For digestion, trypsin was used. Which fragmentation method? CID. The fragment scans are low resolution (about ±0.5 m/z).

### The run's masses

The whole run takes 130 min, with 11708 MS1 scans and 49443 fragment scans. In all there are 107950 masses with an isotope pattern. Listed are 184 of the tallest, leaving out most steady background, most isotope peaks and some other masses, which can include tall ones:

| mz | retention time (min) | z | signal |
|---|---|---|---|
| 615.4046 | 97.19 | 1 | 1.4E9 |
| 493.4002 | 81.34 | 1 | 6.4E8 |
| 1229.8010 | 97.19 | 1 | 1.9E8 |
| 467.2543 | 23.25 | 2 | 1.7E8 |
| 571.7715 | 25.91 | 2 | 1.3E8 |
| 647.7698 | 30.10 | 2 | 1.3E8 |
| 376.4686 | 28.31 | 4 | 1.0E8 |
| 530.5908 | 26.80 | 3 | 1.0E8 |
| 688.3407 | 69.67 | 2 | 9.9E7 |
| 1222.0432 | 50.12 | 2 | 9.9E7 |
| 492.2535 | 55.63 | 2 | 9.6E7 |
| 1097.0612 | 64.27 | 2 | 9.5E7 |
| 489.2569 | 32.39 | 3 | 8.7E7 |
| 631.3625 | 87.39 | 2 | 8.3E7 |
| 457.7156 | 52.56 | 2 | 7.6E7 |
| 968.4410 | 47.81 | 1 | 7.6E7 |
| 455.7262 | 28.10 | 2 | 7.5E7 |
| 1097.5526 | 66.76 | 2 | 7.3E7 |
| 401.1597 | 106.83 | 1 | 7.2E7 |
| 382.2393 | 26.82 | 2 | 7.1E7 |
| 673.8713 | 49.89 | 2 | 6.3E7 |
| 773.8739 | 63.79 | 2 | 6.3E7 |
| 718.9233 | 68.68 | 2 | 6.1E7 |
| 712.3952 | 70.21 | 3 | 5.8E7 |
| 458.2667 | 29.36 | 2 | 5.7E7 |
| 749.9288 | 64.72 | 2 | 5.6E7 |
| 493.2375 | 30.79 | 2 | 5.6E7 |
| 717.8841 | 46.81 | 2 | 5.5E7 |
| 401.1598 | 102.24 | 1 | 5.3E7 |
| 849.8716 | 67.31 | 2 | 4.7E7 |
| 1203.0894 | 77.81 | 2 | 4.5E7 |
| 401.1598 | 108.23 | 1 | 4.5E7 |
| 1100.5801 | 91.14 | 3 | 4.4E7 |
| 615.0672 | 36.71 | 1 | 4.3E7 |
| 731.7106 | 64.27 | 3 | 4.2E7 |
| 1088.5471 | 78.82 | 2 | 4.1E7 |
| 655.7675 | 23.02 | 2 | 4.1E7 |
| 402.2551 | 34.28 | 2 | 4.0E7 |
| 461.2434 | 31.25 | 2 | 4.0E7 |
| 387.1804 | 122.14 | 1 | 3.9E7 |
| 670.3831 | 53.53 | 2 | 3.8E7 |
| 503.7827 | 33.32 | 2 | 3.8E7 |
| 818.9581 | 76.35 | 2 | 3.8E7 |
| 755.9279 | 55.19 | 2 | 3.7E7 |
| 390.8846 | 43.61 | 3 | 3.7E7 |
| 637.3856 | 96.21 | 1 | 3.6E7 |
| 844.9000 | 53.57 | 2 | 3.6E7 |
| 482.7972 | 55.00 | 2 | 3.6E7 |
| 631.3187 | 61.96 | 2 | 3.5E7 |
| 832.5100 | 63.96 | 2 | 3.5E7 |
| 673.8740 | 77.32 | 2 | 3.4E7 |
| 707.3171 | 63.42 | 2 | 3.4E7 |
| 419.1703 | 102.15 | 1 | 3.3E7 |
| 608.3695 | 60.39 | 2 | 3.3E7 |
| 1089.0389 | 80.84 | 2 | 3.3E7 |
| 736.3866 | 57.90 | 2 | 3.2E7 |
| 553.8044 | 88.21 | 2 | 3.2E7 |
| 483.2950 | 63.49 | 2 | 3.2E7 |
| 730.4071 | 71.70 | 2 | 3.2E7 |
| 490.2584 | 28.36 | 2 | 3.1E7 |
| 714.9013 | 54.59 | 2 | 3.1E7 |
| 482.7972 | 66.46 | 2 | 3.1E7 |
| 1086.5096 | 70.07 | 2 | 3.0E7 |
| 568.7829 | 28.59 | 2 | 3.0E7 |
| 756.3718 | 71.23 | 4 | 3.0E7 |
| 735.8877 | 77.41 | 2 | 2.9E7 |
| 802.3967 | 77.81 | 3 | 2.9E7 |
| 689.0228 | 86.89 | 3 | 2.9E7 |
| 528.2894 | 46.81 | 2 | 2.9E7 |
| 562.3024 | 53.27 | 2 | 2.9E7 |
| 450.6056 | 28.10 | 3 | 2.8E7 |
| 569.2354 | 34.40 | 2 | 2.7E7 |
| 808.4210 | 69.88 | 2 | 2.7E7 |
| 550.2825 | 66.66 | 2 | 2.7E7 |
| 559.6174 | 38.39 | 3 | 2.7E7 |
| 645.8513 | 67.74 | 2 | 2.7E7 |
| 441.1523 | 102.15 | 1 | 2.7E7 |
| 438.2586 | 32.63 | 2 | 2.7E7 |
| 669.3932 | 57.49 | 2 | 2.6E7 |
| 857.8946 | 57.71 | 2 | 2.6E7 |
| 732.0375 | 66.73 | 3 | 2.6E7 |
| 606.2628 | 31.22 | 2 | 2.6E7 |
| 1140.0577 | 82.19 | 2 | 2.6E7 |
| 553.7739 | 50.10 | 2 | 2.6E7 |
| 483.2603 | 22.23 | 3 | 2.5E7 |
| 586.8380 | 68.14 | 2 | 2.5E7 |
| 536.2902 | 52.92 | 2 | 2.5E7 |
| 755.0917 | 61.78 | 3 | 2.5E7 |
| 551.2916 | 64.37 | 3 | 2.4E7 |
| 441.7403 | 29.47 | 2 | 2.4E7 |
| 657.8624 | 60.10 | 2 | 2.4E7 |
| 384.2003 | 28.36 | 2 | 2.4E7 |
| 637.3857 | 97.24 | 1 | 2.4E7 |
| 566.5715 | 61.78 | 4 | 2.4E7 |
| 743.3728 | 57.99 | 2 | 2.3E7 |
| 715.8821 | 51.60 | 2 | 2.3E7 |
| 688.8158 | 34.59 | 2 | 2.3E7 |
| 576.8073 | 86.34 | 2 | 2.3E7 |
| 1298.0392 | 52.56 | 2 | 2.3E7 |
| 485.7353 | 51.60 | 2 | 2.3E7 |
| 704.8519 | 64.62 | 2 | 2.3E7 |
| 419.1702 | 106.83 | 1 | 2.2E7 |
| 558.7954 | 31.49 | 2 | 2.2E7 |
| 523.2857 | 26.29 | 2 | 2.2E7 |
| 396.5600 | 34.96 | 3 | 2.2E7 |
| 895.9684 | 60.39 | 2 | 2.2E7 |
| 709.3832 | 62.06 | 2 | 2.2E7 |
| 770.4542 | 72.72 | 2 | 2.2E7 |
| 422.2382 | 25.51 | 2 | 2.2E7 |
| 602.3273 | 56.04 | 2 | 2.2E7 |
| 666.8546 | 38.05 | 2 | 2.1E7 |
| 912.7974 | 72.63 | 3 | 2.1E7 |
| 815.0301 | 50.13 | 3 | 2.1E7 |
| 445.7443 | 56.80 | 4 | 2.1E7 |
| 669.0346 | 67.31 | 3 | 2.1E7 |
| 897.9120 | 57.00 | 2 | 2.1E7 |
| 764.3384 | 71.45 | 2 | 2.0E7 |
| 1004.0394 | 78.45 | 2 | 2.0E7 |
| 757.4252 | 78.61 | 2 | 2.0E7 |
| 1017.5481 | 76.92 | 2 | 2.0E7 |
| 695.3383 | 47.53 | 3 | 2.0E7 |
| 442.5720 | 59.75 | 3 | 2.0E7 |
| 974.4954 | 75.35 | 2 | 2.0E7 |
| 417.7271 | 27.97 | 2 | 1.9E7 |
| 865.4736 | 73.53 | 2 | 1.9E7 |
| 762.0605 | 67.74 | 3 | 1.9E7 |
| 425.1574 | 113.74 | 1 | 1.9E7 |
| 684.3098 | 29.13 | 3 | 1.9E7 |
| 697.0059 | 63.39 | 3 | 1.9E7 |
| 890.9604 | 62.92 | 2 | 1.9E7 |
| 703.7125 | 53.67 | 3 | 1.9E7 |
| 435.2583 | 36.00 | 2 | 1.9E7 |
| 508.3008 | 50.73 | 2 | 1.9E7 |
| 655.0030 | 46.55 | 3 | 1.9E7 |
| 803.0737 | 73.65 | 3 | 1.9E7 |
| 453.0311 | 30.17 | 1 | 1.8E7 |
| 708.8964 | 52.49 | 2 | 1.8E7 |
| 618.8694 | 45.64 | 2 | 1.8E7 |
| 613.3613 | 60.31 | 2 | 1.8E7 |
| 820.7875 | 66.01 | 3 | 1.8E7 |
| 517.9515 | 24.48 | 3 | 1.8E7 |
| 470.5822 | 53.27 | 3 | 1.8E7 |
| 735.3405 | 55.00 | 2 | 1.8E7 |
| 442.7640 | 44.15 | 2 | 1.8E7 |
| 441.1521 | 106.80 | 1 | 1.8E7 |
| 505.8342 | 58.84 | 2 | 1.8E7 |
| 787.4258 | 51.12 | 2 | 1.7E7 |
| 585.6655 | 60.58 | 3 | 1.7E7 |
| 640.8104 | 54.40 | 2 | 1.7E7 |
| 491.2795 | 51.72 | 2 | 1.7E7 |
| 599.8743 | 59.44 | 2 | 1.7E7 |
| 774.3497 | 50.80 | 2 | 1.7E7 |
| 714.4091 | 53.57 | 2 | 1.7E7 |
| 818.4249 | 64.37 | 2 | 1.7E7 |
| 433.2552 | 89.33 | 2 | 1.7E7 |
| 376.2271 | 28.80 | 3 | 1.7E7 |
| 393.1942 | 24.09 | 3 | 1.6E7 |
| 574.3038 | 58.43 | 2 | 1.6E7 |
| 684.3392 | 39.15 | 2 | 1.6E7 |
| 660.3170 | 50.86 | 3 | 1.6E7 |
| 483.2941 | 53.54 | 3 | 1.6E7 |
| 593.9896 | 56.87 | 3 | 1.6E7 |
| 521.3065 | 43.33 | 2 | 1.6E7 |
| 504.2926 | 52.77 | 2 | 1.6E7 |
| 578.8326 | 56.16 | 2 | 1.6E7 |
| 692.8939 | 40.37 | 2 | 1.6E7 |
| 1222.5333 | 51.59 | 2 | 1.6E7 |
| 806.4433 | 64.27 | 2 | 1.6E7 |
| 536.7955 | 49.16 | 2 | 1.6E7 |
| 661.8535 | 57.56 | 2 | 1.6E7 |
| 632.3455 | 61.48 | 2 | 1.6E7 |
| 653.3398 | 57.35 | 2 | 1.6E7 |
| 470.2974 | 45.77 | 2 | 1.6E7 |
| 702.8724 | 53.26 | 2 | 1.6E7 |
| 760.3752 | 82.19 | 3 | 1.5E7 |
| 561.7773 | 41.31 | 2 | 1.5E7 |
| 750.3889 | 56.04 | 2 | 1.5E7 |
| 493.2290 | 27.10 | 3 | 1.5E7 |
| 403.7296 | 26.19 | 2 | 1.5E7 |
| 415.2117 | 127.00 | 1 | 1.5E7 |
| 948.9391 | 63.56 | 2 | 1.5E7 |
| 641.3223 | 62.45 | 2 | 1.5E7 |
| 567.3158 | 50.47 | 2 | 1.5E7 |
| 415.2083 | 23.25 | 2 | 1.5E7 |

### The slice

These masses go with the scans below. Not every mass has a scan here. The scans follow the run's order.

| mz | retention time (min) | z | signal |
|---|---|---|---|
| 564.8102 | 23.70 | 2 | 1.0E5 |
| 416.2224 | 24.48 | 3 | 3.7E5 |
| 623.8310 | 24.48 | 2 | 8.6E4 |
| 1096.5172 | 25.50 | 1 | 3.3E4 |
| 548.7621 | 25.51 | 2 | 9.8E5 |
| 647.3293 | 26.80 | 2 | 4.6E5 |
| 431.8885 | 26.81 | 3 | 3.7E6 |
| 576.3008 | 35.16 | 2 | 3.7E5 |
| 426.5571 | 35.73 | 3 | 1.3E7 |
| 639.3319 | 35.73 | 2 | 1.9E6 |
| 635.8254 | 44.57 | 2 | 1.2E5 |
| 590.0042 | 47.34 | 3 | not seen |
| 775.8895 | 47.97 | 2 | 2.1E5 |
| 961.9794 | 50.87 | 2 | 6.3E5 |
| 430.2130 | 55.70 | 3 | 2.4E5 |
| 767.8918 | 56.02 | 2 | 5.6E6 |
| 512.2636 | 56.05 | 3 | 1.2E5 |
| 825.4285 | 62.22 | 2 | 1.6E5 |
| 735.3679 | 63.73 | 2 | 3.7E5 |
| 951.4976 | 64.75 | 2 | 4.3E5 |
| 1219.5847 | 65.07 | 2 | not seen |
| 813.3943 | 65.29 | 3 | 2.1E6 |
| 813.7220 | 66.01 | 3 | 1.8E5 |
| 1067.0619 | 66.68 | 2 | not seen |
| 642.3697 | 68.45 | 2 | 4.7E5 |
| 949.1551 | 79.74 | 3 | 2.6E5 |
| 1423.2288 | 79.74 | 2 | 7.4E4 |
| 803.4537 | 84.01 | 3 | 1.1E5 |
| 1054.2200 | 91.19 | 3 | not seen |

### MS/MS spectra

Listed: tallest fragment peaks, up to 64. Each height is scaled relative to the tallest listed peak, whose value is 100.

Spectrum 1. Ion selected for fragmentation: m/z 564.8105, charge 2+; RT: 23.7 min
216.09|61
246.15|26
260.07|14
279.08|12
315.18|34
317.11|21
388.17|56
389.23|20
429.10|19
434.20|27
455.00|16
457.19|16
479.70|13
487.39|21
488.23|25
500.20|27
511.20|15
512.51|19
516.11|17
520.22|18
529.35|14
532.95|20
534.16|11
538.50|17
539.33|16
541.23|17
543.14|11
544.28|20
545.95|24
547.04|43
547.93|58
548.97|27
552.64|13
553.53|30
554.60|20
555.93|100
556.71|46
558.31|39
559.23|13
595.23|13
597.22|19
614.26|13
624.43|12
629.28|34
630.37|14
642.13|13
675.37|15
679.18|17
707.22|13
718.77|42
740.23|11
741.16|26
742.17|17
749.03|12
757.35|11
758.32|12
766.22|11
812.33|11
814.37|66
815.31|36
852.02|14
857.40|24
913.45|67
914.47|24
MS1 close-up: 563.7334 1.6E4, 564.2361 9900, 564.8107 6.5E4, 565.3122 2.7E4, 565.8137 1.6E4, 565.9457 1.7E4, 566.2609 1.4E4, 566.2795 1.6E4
Assignment: SQVGQAAVAAAR
Posterior probability: 99%
Fragment assignments: 246.15 y2, 317.11 y3, 388.17 y4, 487.39 y5, 558.31 y6, 629.28 y7, 757.35 y8, 814.37 y9, 913.45 y10, 457.19 y10²⁺, 216.09 b2, 500.20 b5, 812.33 b9, 541.23 y6-NH3, 315.18 b3 or y7²⁺, 555.93 prec-H2O²⁺, 389.23 y4 13C, 559.23 y6 13C, 630.37 y7 13C, 815.31 y9 13C, 914.47 y10 13C

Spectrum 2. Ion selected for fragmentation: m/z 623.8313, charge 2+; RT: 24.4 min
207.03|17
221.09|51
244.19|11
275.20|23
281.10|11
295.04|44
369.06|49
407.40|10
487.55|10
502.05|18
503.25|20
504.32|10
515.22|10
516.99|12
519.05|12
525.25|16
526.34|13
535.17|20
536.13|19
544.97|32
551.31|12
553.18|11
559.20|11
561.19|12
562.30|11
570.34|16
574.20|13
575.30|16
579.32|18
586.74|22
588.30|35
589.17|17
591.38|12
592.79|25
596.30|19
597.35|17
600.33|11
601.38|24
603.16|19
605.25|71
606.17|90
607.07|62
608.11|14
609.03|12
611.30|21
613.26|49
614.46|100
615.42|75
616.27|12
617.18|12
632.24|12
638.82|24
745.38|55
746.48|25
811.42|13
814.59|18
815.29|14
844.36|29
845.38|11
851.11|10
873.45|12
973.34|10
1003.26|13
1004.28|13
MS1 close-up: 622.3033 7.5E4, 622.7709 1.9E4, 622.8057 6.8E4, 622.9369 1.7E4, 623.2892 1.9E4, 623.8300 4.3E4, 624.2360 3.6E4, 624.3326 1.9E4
Assignment: ASDEVLEVEKK
Posterior probability: 99%
Fragment assignments: 275.20 y2, 503.25 y4, 632.24 y5, 745.38 y6, 844.36 y7, 544.97 y9²⁺, 588.30 y10²⁺, 614.46 prec-H2O²⁺, 746.48 y6 13C, 845.38 y7 13C

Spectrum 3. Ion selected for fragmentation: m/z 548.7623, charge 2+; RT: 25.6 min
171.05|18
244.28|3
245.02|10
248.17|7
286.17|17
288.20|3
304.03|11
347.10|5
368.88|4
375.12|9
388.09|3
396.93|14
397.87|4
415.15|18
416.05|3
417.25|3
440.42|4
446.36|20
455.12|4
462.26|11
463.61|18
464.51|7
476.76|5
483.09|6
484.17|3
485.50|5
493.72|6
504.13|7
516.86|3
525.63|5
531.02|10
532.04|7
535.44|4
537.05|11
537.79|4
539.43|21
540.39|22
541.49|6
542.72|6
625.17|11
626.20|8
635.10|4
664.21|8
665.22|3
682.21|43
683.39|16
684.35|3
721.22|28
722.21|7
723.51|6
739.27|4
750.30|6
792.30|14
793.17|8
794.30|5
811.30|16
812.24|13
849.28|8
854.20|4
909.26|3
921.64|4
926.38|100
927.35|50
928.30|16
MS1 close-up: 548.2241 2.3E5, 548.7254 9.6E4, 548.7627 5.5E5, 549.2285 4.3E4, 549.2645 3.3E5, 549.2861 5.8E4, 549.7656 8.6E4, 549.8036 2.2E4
Assignment: AVDEGYDVTK
Posterior probability: 99%
Fragment assignments: 248.17 y2, 347.10 y3, 462.26 y4, 625.17 y5, 682.21 y6, 811.30 y7, 926.38 y8, 463.61 y8²⁺, 171.05 b2, 286.17 b3, 415.15 b4, 750.30 b7, 849.28 b8, 664.21 y6-H2O, 909.26 y8-NH3, 416.05 b4 13C, 683.39 y6 13C, 927.35 y8 13C

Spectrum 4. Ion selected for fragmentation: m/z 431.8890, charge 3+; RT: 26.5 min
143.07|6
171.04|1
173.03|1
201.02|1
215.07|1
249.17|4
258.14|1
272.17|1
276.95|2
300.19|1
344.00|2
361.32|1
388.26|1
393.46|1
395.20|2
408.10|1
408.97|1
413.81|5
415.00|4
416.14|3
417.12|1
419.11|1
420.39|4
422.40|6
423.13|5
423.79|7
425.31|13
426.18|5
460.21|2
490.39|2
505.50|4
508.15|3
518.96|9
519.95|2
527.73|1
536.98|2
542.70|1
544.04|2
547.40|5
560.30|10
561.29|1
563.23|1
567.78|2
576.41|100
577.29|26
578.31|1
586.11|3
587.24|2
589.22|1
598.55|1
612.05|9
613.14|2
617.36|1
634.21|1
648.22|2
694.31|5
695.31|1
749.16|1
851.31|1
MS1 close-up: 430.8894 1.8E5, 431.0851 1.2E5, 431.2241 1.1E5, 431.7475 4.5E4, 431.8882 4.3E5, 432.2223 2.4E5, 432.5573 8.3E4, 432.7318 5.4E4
Assignment: AADGKPFVDVM(ox)K
Posterior probability: 99%
Fragment assignments: 508.15 y4, 518.96 y9²⁺, 576.41 y10²⁺, 612.05 y11²⁺, 143.07 b2, 425.31 b5-H2O, 426.18 b5-H2O 13C

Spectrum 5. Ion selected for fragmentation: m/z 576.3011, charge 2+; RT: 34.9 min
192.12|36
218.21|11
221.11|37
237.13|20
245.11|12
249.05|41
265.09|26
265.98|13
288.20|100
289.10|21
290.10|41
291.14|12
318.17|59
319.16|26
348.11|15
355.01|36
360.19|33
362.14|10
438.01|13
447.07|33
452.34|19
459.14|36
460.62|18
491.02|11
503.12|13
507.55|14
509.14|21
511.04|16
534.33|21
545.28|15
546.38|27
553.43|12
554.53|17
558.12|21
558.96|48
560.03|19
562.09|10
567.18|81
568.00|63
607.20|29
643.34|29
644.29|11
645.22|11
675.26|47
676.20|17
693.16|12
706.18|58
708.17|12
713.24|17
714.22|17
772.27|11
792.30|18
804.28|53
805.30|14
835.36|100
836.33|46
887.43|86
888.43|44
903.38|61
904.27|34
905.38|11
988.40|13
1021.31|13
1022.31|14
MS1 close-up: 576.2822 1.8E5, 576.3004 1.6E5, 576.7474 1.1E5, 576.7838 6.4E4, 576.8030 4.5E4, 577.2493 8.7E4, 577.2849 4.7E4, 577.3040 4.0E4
Assignment: YTDEALVAAAK
Posterior probability: 99%
Fragment assignments: 218.21 y2, 360.19 y4, 459.14 y5, 643.34 y7, 772.27 y8, 887.43 y9, 988.40 y10, 265.09 b2, 509.14 b4, 693.16 b6, 792.30 b7, 362.14 b3-H2O, 491.02 b4-H2O, 562.09 b5-H2O, 675.26 b6-H2O, 237.13 a2, 567.18 prec-H2O²⁺, 644.29 y7 13C, 676.20 b6-H2O 13C, 888.43 y9 13C

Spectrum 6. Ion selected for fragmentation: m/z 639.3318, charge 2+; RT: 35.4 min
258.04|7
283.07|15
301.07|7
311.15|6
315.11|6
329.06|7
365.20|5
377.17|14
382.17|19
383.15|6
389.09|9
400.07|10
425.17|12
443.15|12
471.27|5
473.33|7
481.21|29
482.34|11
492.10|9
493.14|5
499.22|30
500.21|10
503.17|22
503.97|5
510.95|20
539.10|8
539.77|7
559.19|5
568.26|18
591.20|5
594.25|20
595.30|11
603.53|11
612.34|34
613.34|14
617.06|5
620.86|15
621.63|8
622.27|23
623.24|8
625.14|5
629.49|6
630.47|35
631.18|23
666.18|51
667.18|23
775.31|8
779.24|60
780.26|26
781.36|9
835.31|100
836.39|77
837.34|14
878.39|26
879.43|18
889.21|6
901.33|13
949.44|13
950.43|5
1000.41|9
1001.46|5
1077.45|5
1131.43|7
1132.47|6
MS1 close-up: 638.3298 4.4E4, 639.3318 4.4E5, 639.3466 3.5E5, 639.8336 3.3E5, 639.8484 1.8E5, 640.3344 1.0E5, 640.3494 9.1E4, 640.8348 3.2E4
Against scan 4, this peptide measures about 16.00 Da lighter. Moved by the same mass, divided by the ion's charge: that scan's y4 to 492.10, y9²⁺ to 510.95, y10²⁺ to 568.26.
Assignment: AADGKPFVDVMK
Posterior probability: 99%
Fragment assignments: 377.17 y3, 492.10 y4, 591.20 y5, 835.31 y7, 510.95 y9²⁺, 568.26 y10²⁺, 258.04 b3, 315.11 b4, 443.15 b5, 901.33 b9, 1000.41 b10, 1131.43 b11, 425.17 b5-H2O, 630.47 prec-H2O²⁺, 1001.46 b10 13C, 1132.47 b11 13C

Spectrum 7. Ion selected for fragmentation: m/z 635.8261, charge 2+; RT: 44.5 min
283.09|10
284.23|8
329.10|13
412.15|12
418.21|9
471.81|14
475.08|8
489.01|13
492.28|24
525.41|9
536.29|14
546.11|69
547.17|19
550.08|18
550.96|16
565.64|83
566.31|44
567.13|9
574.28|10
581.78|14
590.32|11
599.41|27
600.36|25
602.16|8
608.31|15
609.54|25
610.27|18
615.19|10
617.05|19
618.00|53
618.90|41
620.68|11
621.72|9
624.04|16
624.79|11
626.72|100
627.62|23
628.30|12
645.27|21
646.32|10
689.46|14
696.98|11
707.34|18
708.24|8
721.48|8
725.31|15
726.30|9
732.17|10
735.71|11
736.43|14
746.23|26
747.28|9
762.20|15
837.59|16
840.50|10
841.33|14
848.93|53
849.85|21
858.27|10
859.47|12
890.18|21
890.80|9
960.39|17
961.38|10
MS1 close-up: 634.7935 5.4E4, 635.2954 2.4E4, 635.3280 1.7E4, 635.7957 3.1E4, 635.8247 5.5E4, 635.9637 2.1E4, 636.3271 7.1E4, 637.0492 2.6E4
Assignment: FYTLTVGANER
Posterior probability: 99%
Fragment assignments: 418.21 y3, 489.01 y4, 546.11 y5, 645.27 y6, 746.23 y7, 859.47 y8, 960.39 y9, 412.15 b3, 725.31 b6, 608.31 b5-H2O, 707.34 b6-H2O, 283.09 a2, 626.72 prec-H2O²⁺, 547.17 y5 13C, 646.32 y6 13C, 708.24 b6-H2O 13C, 726.30 b6 13C, 747.28 y7 13C, 961.38 y9 13C

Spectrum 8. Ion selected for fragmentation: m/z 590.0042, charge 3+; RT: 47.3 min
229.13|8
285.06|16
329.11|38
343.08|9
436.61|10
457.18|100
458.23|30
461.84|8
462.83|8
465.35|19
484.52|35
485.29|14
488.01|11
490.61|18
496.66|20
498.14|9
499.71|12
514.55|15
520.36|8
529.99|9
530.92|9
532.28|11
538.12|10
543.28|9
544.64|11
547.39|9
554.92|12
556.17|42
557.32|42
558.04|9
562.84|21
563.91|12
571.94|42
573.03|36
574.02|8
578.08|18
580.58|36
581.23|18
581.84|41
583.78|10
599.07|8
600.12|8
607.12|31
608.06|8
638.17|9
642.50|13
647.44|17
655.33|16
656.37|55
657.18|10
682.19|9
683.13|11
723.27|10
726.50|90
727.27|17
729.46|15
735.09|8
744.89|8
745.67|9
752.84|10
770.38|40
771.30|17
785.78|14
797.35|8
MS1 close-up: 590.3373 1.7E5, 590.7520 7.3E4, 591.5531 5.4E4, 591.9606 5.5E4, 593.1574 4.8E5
Assignment: VKETTGIVGLDVVPNAR
Posterior probability: 99%
Fragment assignments: 457.18 y4, 556.17 y5, 655.33 y6, 770.38 y7, 520.36 y10²⁺, 729.46 b7, 499.71 b10²⁺, 607.12 b12²⁺, 797.35 b16²⁺, 343.08 y3-NH3, 461.84 y9-H2O²⁺, 329.11 a3, 656.37 b13²⁺ or y13²⁺, 771.30 y7 13C

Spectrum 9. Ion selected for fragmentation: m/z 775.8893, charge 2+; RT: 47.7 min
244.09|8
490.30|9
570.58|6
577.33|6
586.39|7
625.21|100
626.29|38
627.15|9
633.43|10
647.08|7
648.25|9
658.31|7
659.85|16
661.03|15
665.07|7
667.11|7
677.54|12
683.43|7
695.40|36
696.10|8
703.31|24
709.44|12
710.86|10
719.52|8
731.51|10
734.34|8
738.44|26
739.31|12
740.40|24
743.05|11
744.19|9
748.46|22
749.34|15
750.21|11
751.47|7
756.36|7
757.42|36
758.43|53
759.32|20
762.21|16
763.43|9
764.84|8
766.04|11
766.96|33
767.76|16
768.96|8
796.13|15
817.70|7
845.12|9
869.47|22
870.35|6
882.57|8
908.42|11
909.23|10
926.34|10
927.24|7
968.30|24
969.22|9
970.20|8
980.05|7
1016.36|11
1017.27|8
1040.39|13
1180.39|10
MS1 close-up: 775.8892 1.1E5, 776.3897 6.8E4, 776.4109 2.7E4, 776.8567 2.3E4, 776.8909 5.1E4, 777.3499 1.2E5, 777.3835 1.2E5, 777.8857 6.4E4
Assignment: LGSNYM(ox)MLPVNAPK
Posterior probability: 95%
Fragment assignments: 244.09 y2, 625.21 y6, 738.44 y7, 869.47 y8, 1016.36 y9, 719.52 y13²⁺, 926.34 b8, 665.07 b6-NH3, 796.13 b7-NH3, 908.42 b8-H2O, 766.96 prec-H2O²⁺, 626.29 y6 13C, 739.31 y7 13C, 870.35 y8 13C, 927.24 b8 13C, 1017.27 y9 13C

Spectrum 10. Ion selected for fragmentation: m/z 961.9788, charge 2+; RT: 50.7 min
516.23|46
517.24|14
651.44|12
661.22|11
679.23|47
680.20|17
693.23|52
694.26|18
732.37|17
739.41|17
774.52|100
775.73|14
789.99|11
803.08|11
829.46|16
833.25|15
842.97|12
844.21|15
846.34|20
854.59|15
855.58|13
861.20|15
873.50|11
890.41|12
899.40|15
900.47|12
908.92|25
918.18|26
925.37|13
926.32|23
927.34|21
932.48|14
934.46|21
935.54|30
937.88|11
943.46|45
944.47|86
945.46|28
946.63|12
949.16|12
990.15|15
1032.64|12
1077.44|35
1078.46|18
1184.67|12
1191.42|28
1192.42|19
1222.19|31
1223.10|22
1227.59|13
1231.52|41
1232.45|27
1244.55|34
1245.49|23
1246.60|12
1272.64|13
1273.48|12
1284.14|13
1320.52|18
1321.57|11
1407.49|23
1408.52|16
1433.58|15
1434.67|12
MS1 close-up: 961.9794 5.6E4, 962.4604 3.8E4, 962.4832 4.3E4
Assignment: VYGAVLENPSDVYPNASK
Posterior probability: 90%
Fragment assignments: 516.23 y5, 679.23 y6, 1077.44 y10, 1191.42 y11, 1320.52 y12, 1433.58 y13, 732.37 b7, 846.34 b8, 943.46 b9, 1244.55 b12, 925.37 b9-H2O, 926.32 b9-NH3, 1227.59 b12-NH3, 661.22 y6-H2O or y12²⁺, 517.24 y5 13C, 680.20 y6 13C, 1078.46 y10 13C, 1192.42 y11 13C, 1245.49 b12 13C, 1321.57 y12 13C, 1434.67 y13 13C

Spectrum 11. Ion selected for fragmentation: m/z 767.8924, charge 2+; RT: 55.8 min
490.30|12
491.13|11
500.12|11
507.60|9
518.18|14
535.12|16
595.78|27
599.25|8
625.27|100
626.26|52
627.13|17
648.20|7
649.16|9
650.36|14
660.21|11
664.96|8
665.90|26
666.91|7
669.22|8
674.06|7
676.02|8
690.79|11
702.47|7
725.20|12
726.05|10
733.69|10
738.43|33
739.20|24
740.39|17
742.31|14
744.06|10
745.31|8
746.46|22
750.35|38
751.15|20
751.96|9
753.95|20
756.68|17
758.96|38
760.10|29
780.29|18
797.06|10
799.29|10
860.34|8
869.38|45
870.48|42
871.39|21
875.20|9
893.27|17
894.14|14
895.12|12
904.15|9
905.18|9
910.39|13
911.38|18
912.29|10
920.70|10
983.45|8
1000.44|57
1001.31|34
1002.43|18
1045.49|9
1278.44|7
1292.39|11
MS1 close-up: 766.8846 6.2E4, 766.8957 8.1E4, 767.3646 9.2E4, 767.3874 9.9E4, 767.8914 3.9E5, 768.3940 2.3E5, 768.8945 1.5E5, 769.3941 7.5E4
Compared with scan 9, this peptide measures about 15.99 Da lighter. Shared peaks include scan 9's y6, y7 and y8. Moved by the same mass: scan 9's b8 to 910.39, y9 to 1000.44.
Assignment: LGSNYMMLPVNAPK
Posterior probability: 90%
Fragment assignments: 625.27 y6, 738.43 y7, 869.38 y8, 1000.44 y9, 535.12 b5, 910.39 b8, 983.45 y9-NH3, 702.47 y13-H2O²⁺, 518.18 b5-NH3, 648.20 b6-H2O, 649.16 b6-NH3, 780.29 b7-NH3, 893.27 b8-NH3, 758.96 prec-H2O²⁺, 626.26 y6 13C, 1001.31 y9 13C

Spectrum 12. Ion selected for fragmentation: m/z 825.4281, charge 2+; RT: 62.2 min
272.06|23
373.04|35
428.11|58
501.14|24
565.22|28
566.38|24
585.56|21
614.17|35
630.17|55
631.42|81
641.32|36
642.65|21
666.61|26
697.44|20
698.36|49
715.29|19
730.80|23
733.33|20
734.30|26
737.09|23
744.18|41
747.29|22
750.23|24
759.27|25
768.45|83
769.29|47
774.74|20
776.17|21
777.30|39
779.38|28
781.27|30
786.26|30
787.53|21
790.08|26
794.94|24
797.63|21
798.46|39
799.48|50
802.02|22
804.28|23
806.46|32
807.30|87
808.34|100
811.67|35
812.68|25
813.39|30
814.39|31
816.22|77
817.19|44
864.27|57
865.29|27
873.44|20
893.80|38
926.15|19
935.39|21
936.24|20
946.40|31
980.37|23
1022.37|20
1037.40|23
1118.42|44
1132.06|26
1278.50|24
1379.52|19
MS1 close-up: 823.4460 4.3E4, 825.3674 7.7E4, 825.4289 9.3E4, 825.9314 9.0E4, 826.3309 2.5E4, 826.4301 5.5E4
Assignment: SASIAALTASFEQTPR
Posterior probability: 99%
Fragment assignments: 272.06 y2, 373.04 y3, 630.17 y5, 777.30 y6, 864.27 y7, 935.39 y8, 614.17 b7, 715.29 b8, 786.26 b9, 873.44 b10, 759.27 y6-H2O, 501.14 y4 or b6, 816.22 prec-H2O²⁺, 865.29 y7 13C

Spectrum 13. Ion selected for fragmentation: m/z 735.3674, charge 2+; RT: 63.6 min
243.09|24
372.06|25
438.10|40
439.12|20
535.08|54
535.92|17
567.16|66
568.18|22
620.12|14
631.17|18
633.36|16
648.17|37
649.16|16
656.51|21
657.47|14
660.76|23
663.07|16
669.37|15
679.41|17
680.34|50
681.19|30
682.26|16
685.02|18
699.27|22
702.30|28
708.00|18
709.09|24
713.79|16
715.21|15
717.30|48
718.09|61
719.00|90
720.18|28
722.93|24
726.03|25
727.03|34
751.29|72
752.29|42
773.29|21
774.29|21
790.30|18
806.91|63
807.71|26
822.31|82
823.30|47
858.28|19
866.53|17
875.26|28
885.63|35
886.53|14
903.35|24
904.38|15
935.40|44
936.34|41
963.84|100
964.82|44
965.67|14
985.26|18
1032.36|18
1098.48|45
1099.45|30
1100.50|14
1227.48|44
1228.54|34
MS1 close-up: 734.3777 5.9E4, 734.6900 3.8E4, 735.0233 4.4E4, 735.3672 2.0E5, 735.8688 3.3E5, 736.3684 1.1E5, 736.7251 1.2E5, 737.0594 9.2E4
Assignment: NQEYLAAIESFGK
Posterior probability: 99%
Fragment assignments: 438.10 y4, 567.16 y5, 680.34 y6, 751.29 y7, 822.31 y8, 935.40 y9, 1098.48 y10, 1227.48 y11, 243.09 b2, 372.06 b3, 535.08 b4, 648.17 b5, 790.30 b7, 903.35 b8, 1032.36 b9, 631.17 b5-NH3, 773.29 b7-NH3, 620.12 a5, 535.92 b4 13C, 568.18 y5 13C, 649.16 b5 13C, 752.29 y7 13C, 823.30 y8 13C, 904.38 b8 13C, 1099.45 y10 13C, 1228.54 y11 13C

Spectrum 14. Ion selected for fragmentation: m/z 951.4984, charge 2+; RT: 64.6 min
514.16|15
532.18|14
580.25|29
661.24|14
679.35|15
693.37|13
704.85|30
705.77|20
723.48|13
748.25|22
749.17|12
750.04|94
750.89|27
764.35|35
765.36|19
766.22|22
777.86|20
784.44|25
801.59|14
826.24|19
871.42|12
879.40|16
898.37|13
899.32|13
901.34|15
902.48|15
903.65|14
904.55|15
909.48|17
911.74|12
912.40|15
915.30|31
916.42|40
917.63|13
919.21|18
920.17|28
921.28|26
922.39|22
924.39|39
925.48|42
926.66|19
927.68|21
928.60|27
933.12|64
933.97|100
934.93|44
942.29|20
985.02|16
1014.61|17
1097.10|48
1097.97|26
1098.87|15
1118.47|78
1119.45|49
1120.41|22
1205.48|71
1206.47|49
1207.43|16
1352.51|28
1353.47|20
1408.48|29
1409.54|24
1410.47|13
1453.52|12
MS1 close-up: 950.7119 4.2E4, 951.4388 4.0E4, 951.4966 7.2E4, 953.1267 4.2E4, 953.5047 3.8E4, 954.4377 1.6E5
Assignment: FSITTFSPTGVAITSSGTK
Posterior probability: 99%
Fragment assignments: 580.25 y6, 693.37 y7, 764.35 y8, 1118.47 y12, 1205.48 y13, 1352.51 y14, 1453.52 y15, 777.86 y16²⁺, 784.44 b7, 532.18 b5-H2O, 679.35 b6-H2O, 766.22 b7-H2O, 942.29 prec-H2O²⁺, 765.36 y8 13C, 1119.45 y12 13C, 1206.47 y13 13C, 1353.47 y14 13C

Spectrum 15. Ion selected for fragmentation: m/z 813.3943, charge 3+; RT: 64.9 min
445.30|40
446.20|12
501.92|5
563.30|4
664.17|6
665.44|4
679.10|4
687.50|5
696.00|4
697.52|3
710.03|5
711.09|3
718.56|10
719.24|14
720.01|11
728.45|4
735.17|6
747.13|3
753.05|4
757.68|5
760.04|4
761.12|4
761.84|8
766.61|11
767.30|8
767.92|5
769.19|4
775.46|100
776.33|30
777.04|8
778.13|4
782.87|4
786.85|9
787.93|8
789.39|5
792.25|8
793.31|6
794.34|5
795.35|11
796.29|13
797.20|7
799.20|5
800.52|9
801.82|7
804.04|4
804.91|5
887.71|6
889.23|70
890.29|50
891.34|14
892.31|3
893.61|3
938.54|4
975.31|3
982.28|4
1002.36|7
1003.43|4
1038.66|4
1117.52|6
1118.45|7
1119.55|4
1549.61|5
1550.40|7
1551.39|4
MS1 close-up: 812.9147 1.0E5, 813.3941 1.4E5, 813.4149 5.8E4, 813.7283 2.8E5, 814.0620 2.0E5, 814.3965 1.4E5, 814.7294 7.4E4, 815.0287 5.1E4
Assignment: DKFPEANDFGSEVIPGATSIGMR
Posterior probability: 90%
Fragment assignments: 563.30 y5, 664.17 y6, 735.17 y7, 792.25 y8, 889.23 y9, 445.30 y9²⁺, 1002.36 y10, 719.24 b13²⁺, 1549.61 b14, 775.46 b14²⁺, 887.71 b17²⁺, 938.54 b18²⁺, 1038.66 b20²⁺, 766.61 b14-H2O²⁺ or b14-NH3²⁺, 890.29 y9 13C, 1003.43 y10 13C

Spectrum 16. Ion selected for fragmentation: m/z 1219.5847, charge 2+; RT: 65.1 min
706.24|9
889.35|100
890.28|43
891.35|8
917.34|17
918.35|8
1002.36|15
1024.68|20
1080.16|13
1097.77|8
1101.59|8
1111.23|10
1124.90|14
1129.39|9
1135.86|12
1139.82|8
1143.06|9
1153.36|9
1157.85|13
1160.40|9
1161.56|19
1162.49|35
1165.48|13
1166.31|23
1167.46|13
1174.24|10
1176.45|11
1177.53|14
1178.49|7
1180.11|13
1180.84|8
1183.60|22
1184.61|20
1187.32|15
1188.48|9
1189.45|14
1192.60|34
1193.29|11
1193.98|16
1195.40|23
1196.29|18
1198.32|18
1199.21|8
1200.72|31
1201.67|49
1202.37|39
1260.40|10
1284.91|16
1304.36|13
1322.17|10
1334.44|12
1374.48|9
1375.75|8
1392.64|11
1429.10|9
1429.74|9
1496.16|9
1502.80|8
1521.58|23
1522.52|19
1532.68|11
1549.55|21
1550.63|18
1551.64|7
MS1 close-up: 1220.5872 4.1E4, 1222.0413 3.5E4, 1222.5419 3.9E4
The same neutral mass as scan 15, at another charge and at about the same time. Shared peaks include that scan's b14, y9 and y10.
Assignment: DKFPEANDFGSEVIPGATSIGMR
Posterior probability: 90%
Fragment assignments: 889.35 y9, 1002.36 y10, 1101.59 y11, 1374.48 y14, 1521.58 y15, 1097.77 y21²⁺, 1162.49 y22²⁺, 917.34 b8, 1549.55 b14, 890.28 y9 13C, 918.35 b8 13C, 1522.52 y15 13C, 1550.63 b14 13C

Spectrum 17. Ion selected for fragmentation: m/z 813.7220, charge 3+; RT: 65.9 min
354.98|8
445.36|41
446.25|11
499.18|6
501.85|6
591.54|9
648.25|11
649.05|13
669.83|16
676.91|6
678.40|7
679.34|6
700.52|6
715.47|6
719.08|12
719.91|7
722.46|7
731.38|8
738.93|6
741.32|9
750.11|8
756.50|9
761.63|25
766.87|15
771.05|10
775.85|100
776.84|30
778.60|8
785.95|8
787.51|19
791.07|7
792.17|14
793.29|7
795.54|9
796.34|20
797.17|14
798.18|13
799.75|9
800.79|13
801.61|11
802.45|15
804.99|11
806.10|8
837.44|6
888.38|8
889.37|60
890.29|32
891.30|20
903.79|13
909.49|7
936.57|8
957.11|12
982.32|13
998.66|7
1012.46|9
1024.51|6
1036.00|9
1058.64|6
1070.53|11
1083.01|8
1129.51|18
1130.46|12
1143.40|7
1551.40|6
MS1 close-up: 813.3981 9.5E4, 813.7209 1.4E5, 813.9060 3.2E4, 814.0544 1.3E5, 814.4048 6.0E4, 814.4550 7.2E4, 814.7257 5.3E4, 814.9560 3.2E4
Against scan 15, the neutral mass is about 0.98 Da heavier. The peaks in common include that scan's b14²⁺, y8, y9 and y9²⁺.
Assignment: DKFPEAN(deam)DFGSEVIPGATSIGMR
Posterior probability: 55%
Fragment assignments: 792.17 y8, 889.37 y9, 445.36 y9²⁺, 501.85 y10²⁺, 761.63 y15²⁺, 669.83 b12²⁺, 775.85 b14²⁺, 888.38 b17²⁺, 982.32 b19²⁺, 766.87 b14-H2O²⁺, 1058.64 b21-H2O²⁺, 793.29 y8 13C, 890.29 y9 13C

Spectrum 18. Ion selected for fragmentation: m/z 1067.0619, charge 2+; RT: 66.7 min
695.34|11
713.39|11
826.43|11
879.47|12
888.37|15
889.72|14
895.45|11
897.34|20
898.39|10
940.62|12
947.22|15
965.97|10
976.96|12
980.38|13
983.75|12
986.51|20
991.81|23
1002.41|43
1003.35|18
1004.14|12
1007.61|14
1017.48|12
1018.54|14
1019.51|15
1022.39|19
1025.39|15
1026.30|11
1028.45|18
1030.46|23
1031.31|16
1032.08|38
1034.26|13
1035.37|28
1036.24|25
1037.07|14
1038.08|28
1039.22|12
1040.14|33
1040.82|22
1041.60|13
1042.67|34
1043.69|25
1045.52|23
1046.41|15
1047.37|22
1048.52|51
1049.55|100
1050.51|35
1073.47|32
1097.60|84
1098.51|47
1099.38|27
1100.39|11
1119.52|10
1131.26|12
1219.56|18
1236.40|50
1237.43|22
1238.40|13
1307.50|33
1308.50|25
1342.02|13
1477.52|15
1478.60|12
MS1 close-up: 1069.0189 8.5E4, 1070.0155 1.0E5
Assignment: IGAIMGLGIAYANTQNEQIR
Posterior probability: 90%
Fragment assignments: 888.37 y7, 1002.41 y8, 1073.47 y9, 1236.40 y10, 1307.50 y11, 1477.52 y13, 713.39 b8, 826.43 b9, 897.34 b10, 695.34 b8-H2O, 879.47 b10-H2O, 898.39 b10 13C, 1003.35 y8 13C, 1237.43 y10 13C, 1308.50 y11 13C, 1478.60 y13 13C

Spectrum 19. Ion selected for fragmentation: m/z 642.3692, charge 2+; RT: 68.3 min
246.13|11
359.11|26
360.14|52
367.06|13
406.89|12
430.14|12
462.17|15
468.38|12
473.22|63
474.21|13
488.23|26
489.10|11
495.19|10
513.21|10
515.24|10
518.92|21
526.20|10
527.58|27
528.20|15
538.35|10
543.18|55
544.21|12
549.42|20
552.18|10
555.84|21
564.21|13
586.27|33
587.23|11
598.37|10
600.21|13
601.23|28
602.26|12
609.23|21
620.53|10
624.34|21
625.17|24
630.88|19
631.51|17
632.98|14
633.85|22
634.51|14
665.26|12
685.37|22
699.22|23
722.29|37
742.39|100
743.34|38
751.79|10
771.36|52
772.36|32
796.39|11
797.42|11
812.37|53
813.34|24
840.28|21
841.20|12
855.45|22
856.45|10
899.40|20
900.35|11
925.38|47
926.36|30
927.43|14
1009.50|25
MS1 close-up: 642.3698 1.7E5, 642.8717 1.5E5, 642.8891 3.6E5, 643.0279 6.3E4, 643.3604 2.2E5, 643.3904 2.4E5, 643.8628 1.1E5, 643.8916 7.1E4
Assignment: EAALQGLLELAR
Posterior probability: 99%
Fragment assignments: 246.13 y2, 359.11 y3, 488.23 y4, 601.23 y5, 771.36 y7, 899.40 y8, 513.21 b5, 796.39 b8, 925.38 b9, 367.06 b4-H2O, 495.19 b5-H2O, 552.18 b6-H2O, 665.26 b7-H2O, 489.10 y4 13C, 602.26 y5 13C, 772.36 y7 13C, 900.35 y8 13C, 926.36 b9 13C

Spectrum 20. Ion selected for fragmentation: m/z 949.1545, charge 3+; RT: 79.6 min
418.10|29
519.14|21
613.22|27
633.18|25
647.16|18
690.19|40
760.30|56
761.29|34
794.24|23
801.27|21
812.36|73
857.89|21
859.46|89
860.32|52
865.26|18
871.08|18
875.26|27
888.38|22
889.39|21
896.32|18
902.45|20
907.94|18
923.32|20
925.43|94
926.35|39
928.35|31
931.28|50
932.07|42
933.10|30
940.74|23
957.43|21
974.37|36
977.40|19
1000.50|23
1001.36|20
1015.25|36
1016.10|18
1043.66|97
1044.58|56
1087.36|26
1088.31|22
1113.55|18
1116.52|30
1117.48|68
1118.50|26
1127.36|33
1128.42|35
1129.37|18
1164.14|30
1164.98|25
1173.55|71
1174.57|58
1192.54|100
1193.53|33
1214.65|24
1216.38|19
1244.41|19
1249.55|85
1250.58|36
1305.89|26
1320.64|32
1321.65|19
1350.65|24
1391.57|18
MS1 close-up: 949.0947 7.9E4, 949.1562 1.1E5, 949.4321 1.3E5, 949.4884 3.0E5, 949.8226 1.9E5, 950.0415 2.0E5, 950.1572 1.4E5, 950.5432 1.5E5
Assignment: AAEEVIFGEPEVTTGAAGDLQQITSLAK
Posterior probability: 90%
Fragment assignments: 418.10 y4, 519.14 y5, 888.38 y8, 1116.52 y10, 1173.55 y11, 1244.41 y12, 902.45 y18²⁺, 1015.25 y20²⁺, 1117.48 y22²⁺, 613.22 b6, 801.27 b16²⁺, 865.26 b18²⁺, 923.32 b19²⁺, 1164.14 b23²⁺, 1350.65 b27²⁺, 928.35 b9-H2O, 760.30 y7 or b7, 1043.66 y21²⁺ or b21²⁺, 1174.57 y11 13C

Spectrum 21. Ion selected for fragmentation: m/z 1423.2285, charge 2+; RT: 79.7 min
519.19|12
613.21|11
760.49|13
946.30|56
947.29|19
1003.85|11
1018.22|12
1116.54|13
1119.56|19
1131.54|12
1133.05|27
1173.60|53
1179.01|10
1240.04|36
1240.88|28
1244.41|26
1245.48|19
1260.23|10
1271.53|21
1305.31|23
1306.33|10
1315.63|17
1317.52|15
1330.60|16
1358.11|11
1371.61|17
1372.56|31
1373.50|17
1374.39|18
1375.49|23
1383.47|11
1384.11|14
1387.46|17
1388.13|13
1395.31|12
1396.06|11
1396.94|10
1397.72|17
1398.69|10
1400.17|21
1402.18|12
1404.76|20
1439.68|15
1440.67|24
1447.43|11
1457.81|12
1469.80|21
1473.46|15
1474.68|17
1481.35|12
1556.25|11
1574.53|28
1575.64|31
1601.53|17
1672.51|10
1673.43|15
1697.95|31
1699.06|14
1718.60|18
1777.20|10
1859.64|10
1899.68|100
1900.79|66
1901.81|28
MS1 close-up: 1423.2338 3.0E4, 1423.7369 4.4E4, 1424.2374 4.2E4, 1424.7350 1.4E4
The same neutral mass as scan 20, in a different charge state and at about the same time. Shared peaks include scan 20's b6, y5, y10 and y12.
Assignment: AAEEVIFGEPEVTTGAAGDLQQITSLAK
Posterior probability: 90%
Fragment assignments: 519.19 y5, 1116.54 y10, 1244.41 y12, 1315.63 y13, 1574.53 y16, 1899.68 y19, 1387.46 y27²⁺, 613.21 b6, 946.30 b9, 1271.53 b12, 1601.53 b16, 1672.51 b17, 1173.60 y11 or y23²⁺, 1372.56 y14 or b13, 1473.46 b14 or y15, 947.29 b9 13C, 1245.48 y12 13C, 1575.64 y16 13C, 1900.79 y19 13C

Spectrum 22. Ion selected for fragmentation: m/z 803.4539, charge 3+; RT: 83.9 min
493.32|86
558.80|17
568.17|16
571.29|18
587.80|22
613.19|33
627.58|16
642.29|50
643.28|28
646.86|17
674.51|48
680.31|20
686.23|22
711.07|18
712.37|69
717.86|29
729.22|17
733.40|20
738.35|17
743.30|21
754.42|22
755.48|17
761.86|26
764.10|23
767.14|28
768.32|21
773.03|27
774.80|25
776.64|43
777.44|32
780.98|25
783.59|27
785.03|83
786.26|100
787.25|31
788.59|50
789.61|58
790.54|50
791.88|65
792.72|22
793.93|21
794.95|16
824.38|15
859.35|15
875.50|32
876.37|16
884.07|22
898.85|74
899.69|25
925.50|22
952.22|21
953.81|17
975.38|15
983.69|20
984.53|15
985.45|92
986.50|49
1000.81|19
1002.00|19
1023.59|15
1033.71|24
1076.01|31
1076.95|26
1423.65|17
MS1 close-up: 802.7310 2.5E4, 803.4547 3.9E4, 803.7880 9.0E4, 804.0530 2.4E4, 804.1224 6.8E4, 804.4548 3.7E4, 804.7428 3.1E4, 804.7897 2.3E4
Assignment: LVMVGLPDKPLEMPVFPLVTGR
Posterior probability: 90%
Fragment assignments: 642.29 y6, 789.61 y7, 985.45 y9, 493.32 y9²⁺, 558.80 y10²⁺, 680.31 y12²⁺, 898.85 y16²⁺, 983.69 y18²⁺, 613.19 b6, 646.86 b12²⁺, 1423.65 b13, 712.37 b13²⁺, 884.07 b16²⁺, 925.50 a9, 643.28 y6 13C, 986.50 y9 13C

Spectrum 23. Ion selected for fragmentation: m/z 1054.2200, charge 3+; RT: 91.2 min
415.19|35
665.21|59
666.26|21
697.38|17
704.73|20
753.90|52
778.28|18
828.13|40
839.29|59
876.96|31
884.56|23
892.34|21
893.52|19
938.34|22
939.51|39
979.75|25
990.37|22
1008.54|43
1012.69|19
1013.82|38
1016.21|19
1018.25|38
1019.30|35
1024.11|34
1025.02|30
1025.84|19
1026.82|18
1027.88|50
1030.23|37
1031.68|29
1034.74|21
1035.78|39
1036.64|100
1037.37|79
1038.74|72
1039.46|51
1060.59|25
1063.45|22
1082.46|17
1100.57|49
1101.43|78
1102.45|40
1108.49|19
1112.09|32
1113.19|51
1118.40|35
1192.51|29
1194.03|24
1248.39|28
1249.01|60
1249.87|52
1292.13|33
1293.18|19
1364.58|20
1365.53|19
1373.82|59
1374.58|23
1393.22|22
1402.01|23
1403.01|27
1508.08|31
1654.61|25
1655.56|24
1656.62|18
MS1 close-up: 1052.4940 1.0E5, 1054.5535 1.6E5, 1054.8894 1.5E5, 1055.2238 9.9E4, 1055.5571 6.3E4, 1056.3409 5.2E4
Assignment: GRVPSWVGVPTSVALPFGAFEEVLSYGPNK
Posterior probability: 90%
Fragment assignments: 415.19 y4, 665.21 y6, 778.28 y7, 1654.61 y15, 828.13 y15²⁺, 884.56 y16²⁺, 1063.45 y20²⁺, 1112.09 y21²⁺, 839.29 b8, 938.34 b9, 697.38 b14²⁺, 753.90 b15²⁺, 1013.82 b20²⁺, 1192.51 b23²⁺, 1249.01 b24²⁺, 1292.13 b25²⁺, 1373.82 b26²⁺, 1402.01 b27²⁺, 1508.08 b29²⁺, 1364.58 b26-H2O²⁺, 1393.22 b27-H2O²⁺, 1108.49 a11, 666.26 y6 13C, 1655.56 y15 13C

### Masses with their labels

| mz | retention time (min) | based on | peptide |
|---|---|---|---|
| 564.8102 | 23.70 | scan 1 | SQVGQAAVAAAR |
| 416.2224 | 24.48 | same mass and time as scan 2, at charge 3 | ASDEVLEVEKK |
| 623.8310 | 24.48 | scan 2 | ASDEVLEVEKK |
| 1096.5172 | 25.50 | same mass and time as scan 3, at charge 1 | AVDEGYDVTK |
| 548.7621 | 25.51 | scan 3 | AVDEGYDVTK |
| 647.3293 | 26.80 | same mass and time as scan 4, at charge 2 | AADGKPFVDVM(ox)K |
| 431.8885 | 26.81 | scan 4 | AADGKPFVDVM(ox)K |
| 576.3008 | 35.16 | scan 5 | YTDEALVAAAK |
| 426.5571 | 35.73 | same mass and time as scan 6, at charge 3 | AADGKPFVDVMK |
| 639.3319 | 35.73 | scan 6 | AADGKPFVDVMK |
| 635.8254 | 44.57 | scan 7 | FYTLTVGANER |
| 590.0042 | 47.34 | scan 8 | VKETTGIVGLDVVPNAR |
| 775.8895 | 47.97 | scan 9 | LGSNYM(ox)MLPVNAPK |
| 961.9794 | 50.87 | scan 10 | VYGAVLENPSDVYPNASK |
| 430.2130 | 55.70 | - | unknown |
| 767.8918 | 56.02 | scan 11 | LGSNYMMLPVNAPK |
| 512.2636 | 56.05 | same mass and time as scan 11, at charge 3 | LGSNYMMLPVNAPK |
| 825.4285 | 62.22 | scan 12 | SASIAALTASFEQTPR |
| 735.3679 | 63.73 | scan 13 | NQEYLAAIESFGK |
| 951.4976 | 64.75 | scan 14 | FSITTFSPTGVAITSSGTK |
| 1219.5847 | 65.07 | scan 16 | DKFPEANDFGSEVIPGATSIGMR |
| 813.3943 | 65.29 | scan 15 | DKFPEANDFGSEVIPGATSIGMR |
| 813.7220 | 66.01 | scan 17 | DKFPEAN(deam)DFGSEVIPGATSIGMR (uncertain) |
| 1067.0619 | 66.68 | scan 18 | IGAIMGLGIAYANTQNEQIR |
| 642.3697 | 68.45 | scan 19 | EAALQGLLELAR |
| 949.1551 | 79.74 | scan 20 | AAEEVIFGEPEVTTGAAGDLQQITSLAK |
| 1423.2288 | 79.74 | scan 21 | AAEEVIFGEPEVTTGAAGDLQQITSLAK |
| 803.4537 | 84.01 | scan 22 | LVMVGLPDKPLEMPVFPLVTGR |
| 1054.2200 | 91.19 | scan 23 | GRVPSWVGVPTSVALPFGAFEEVLSYGPNK |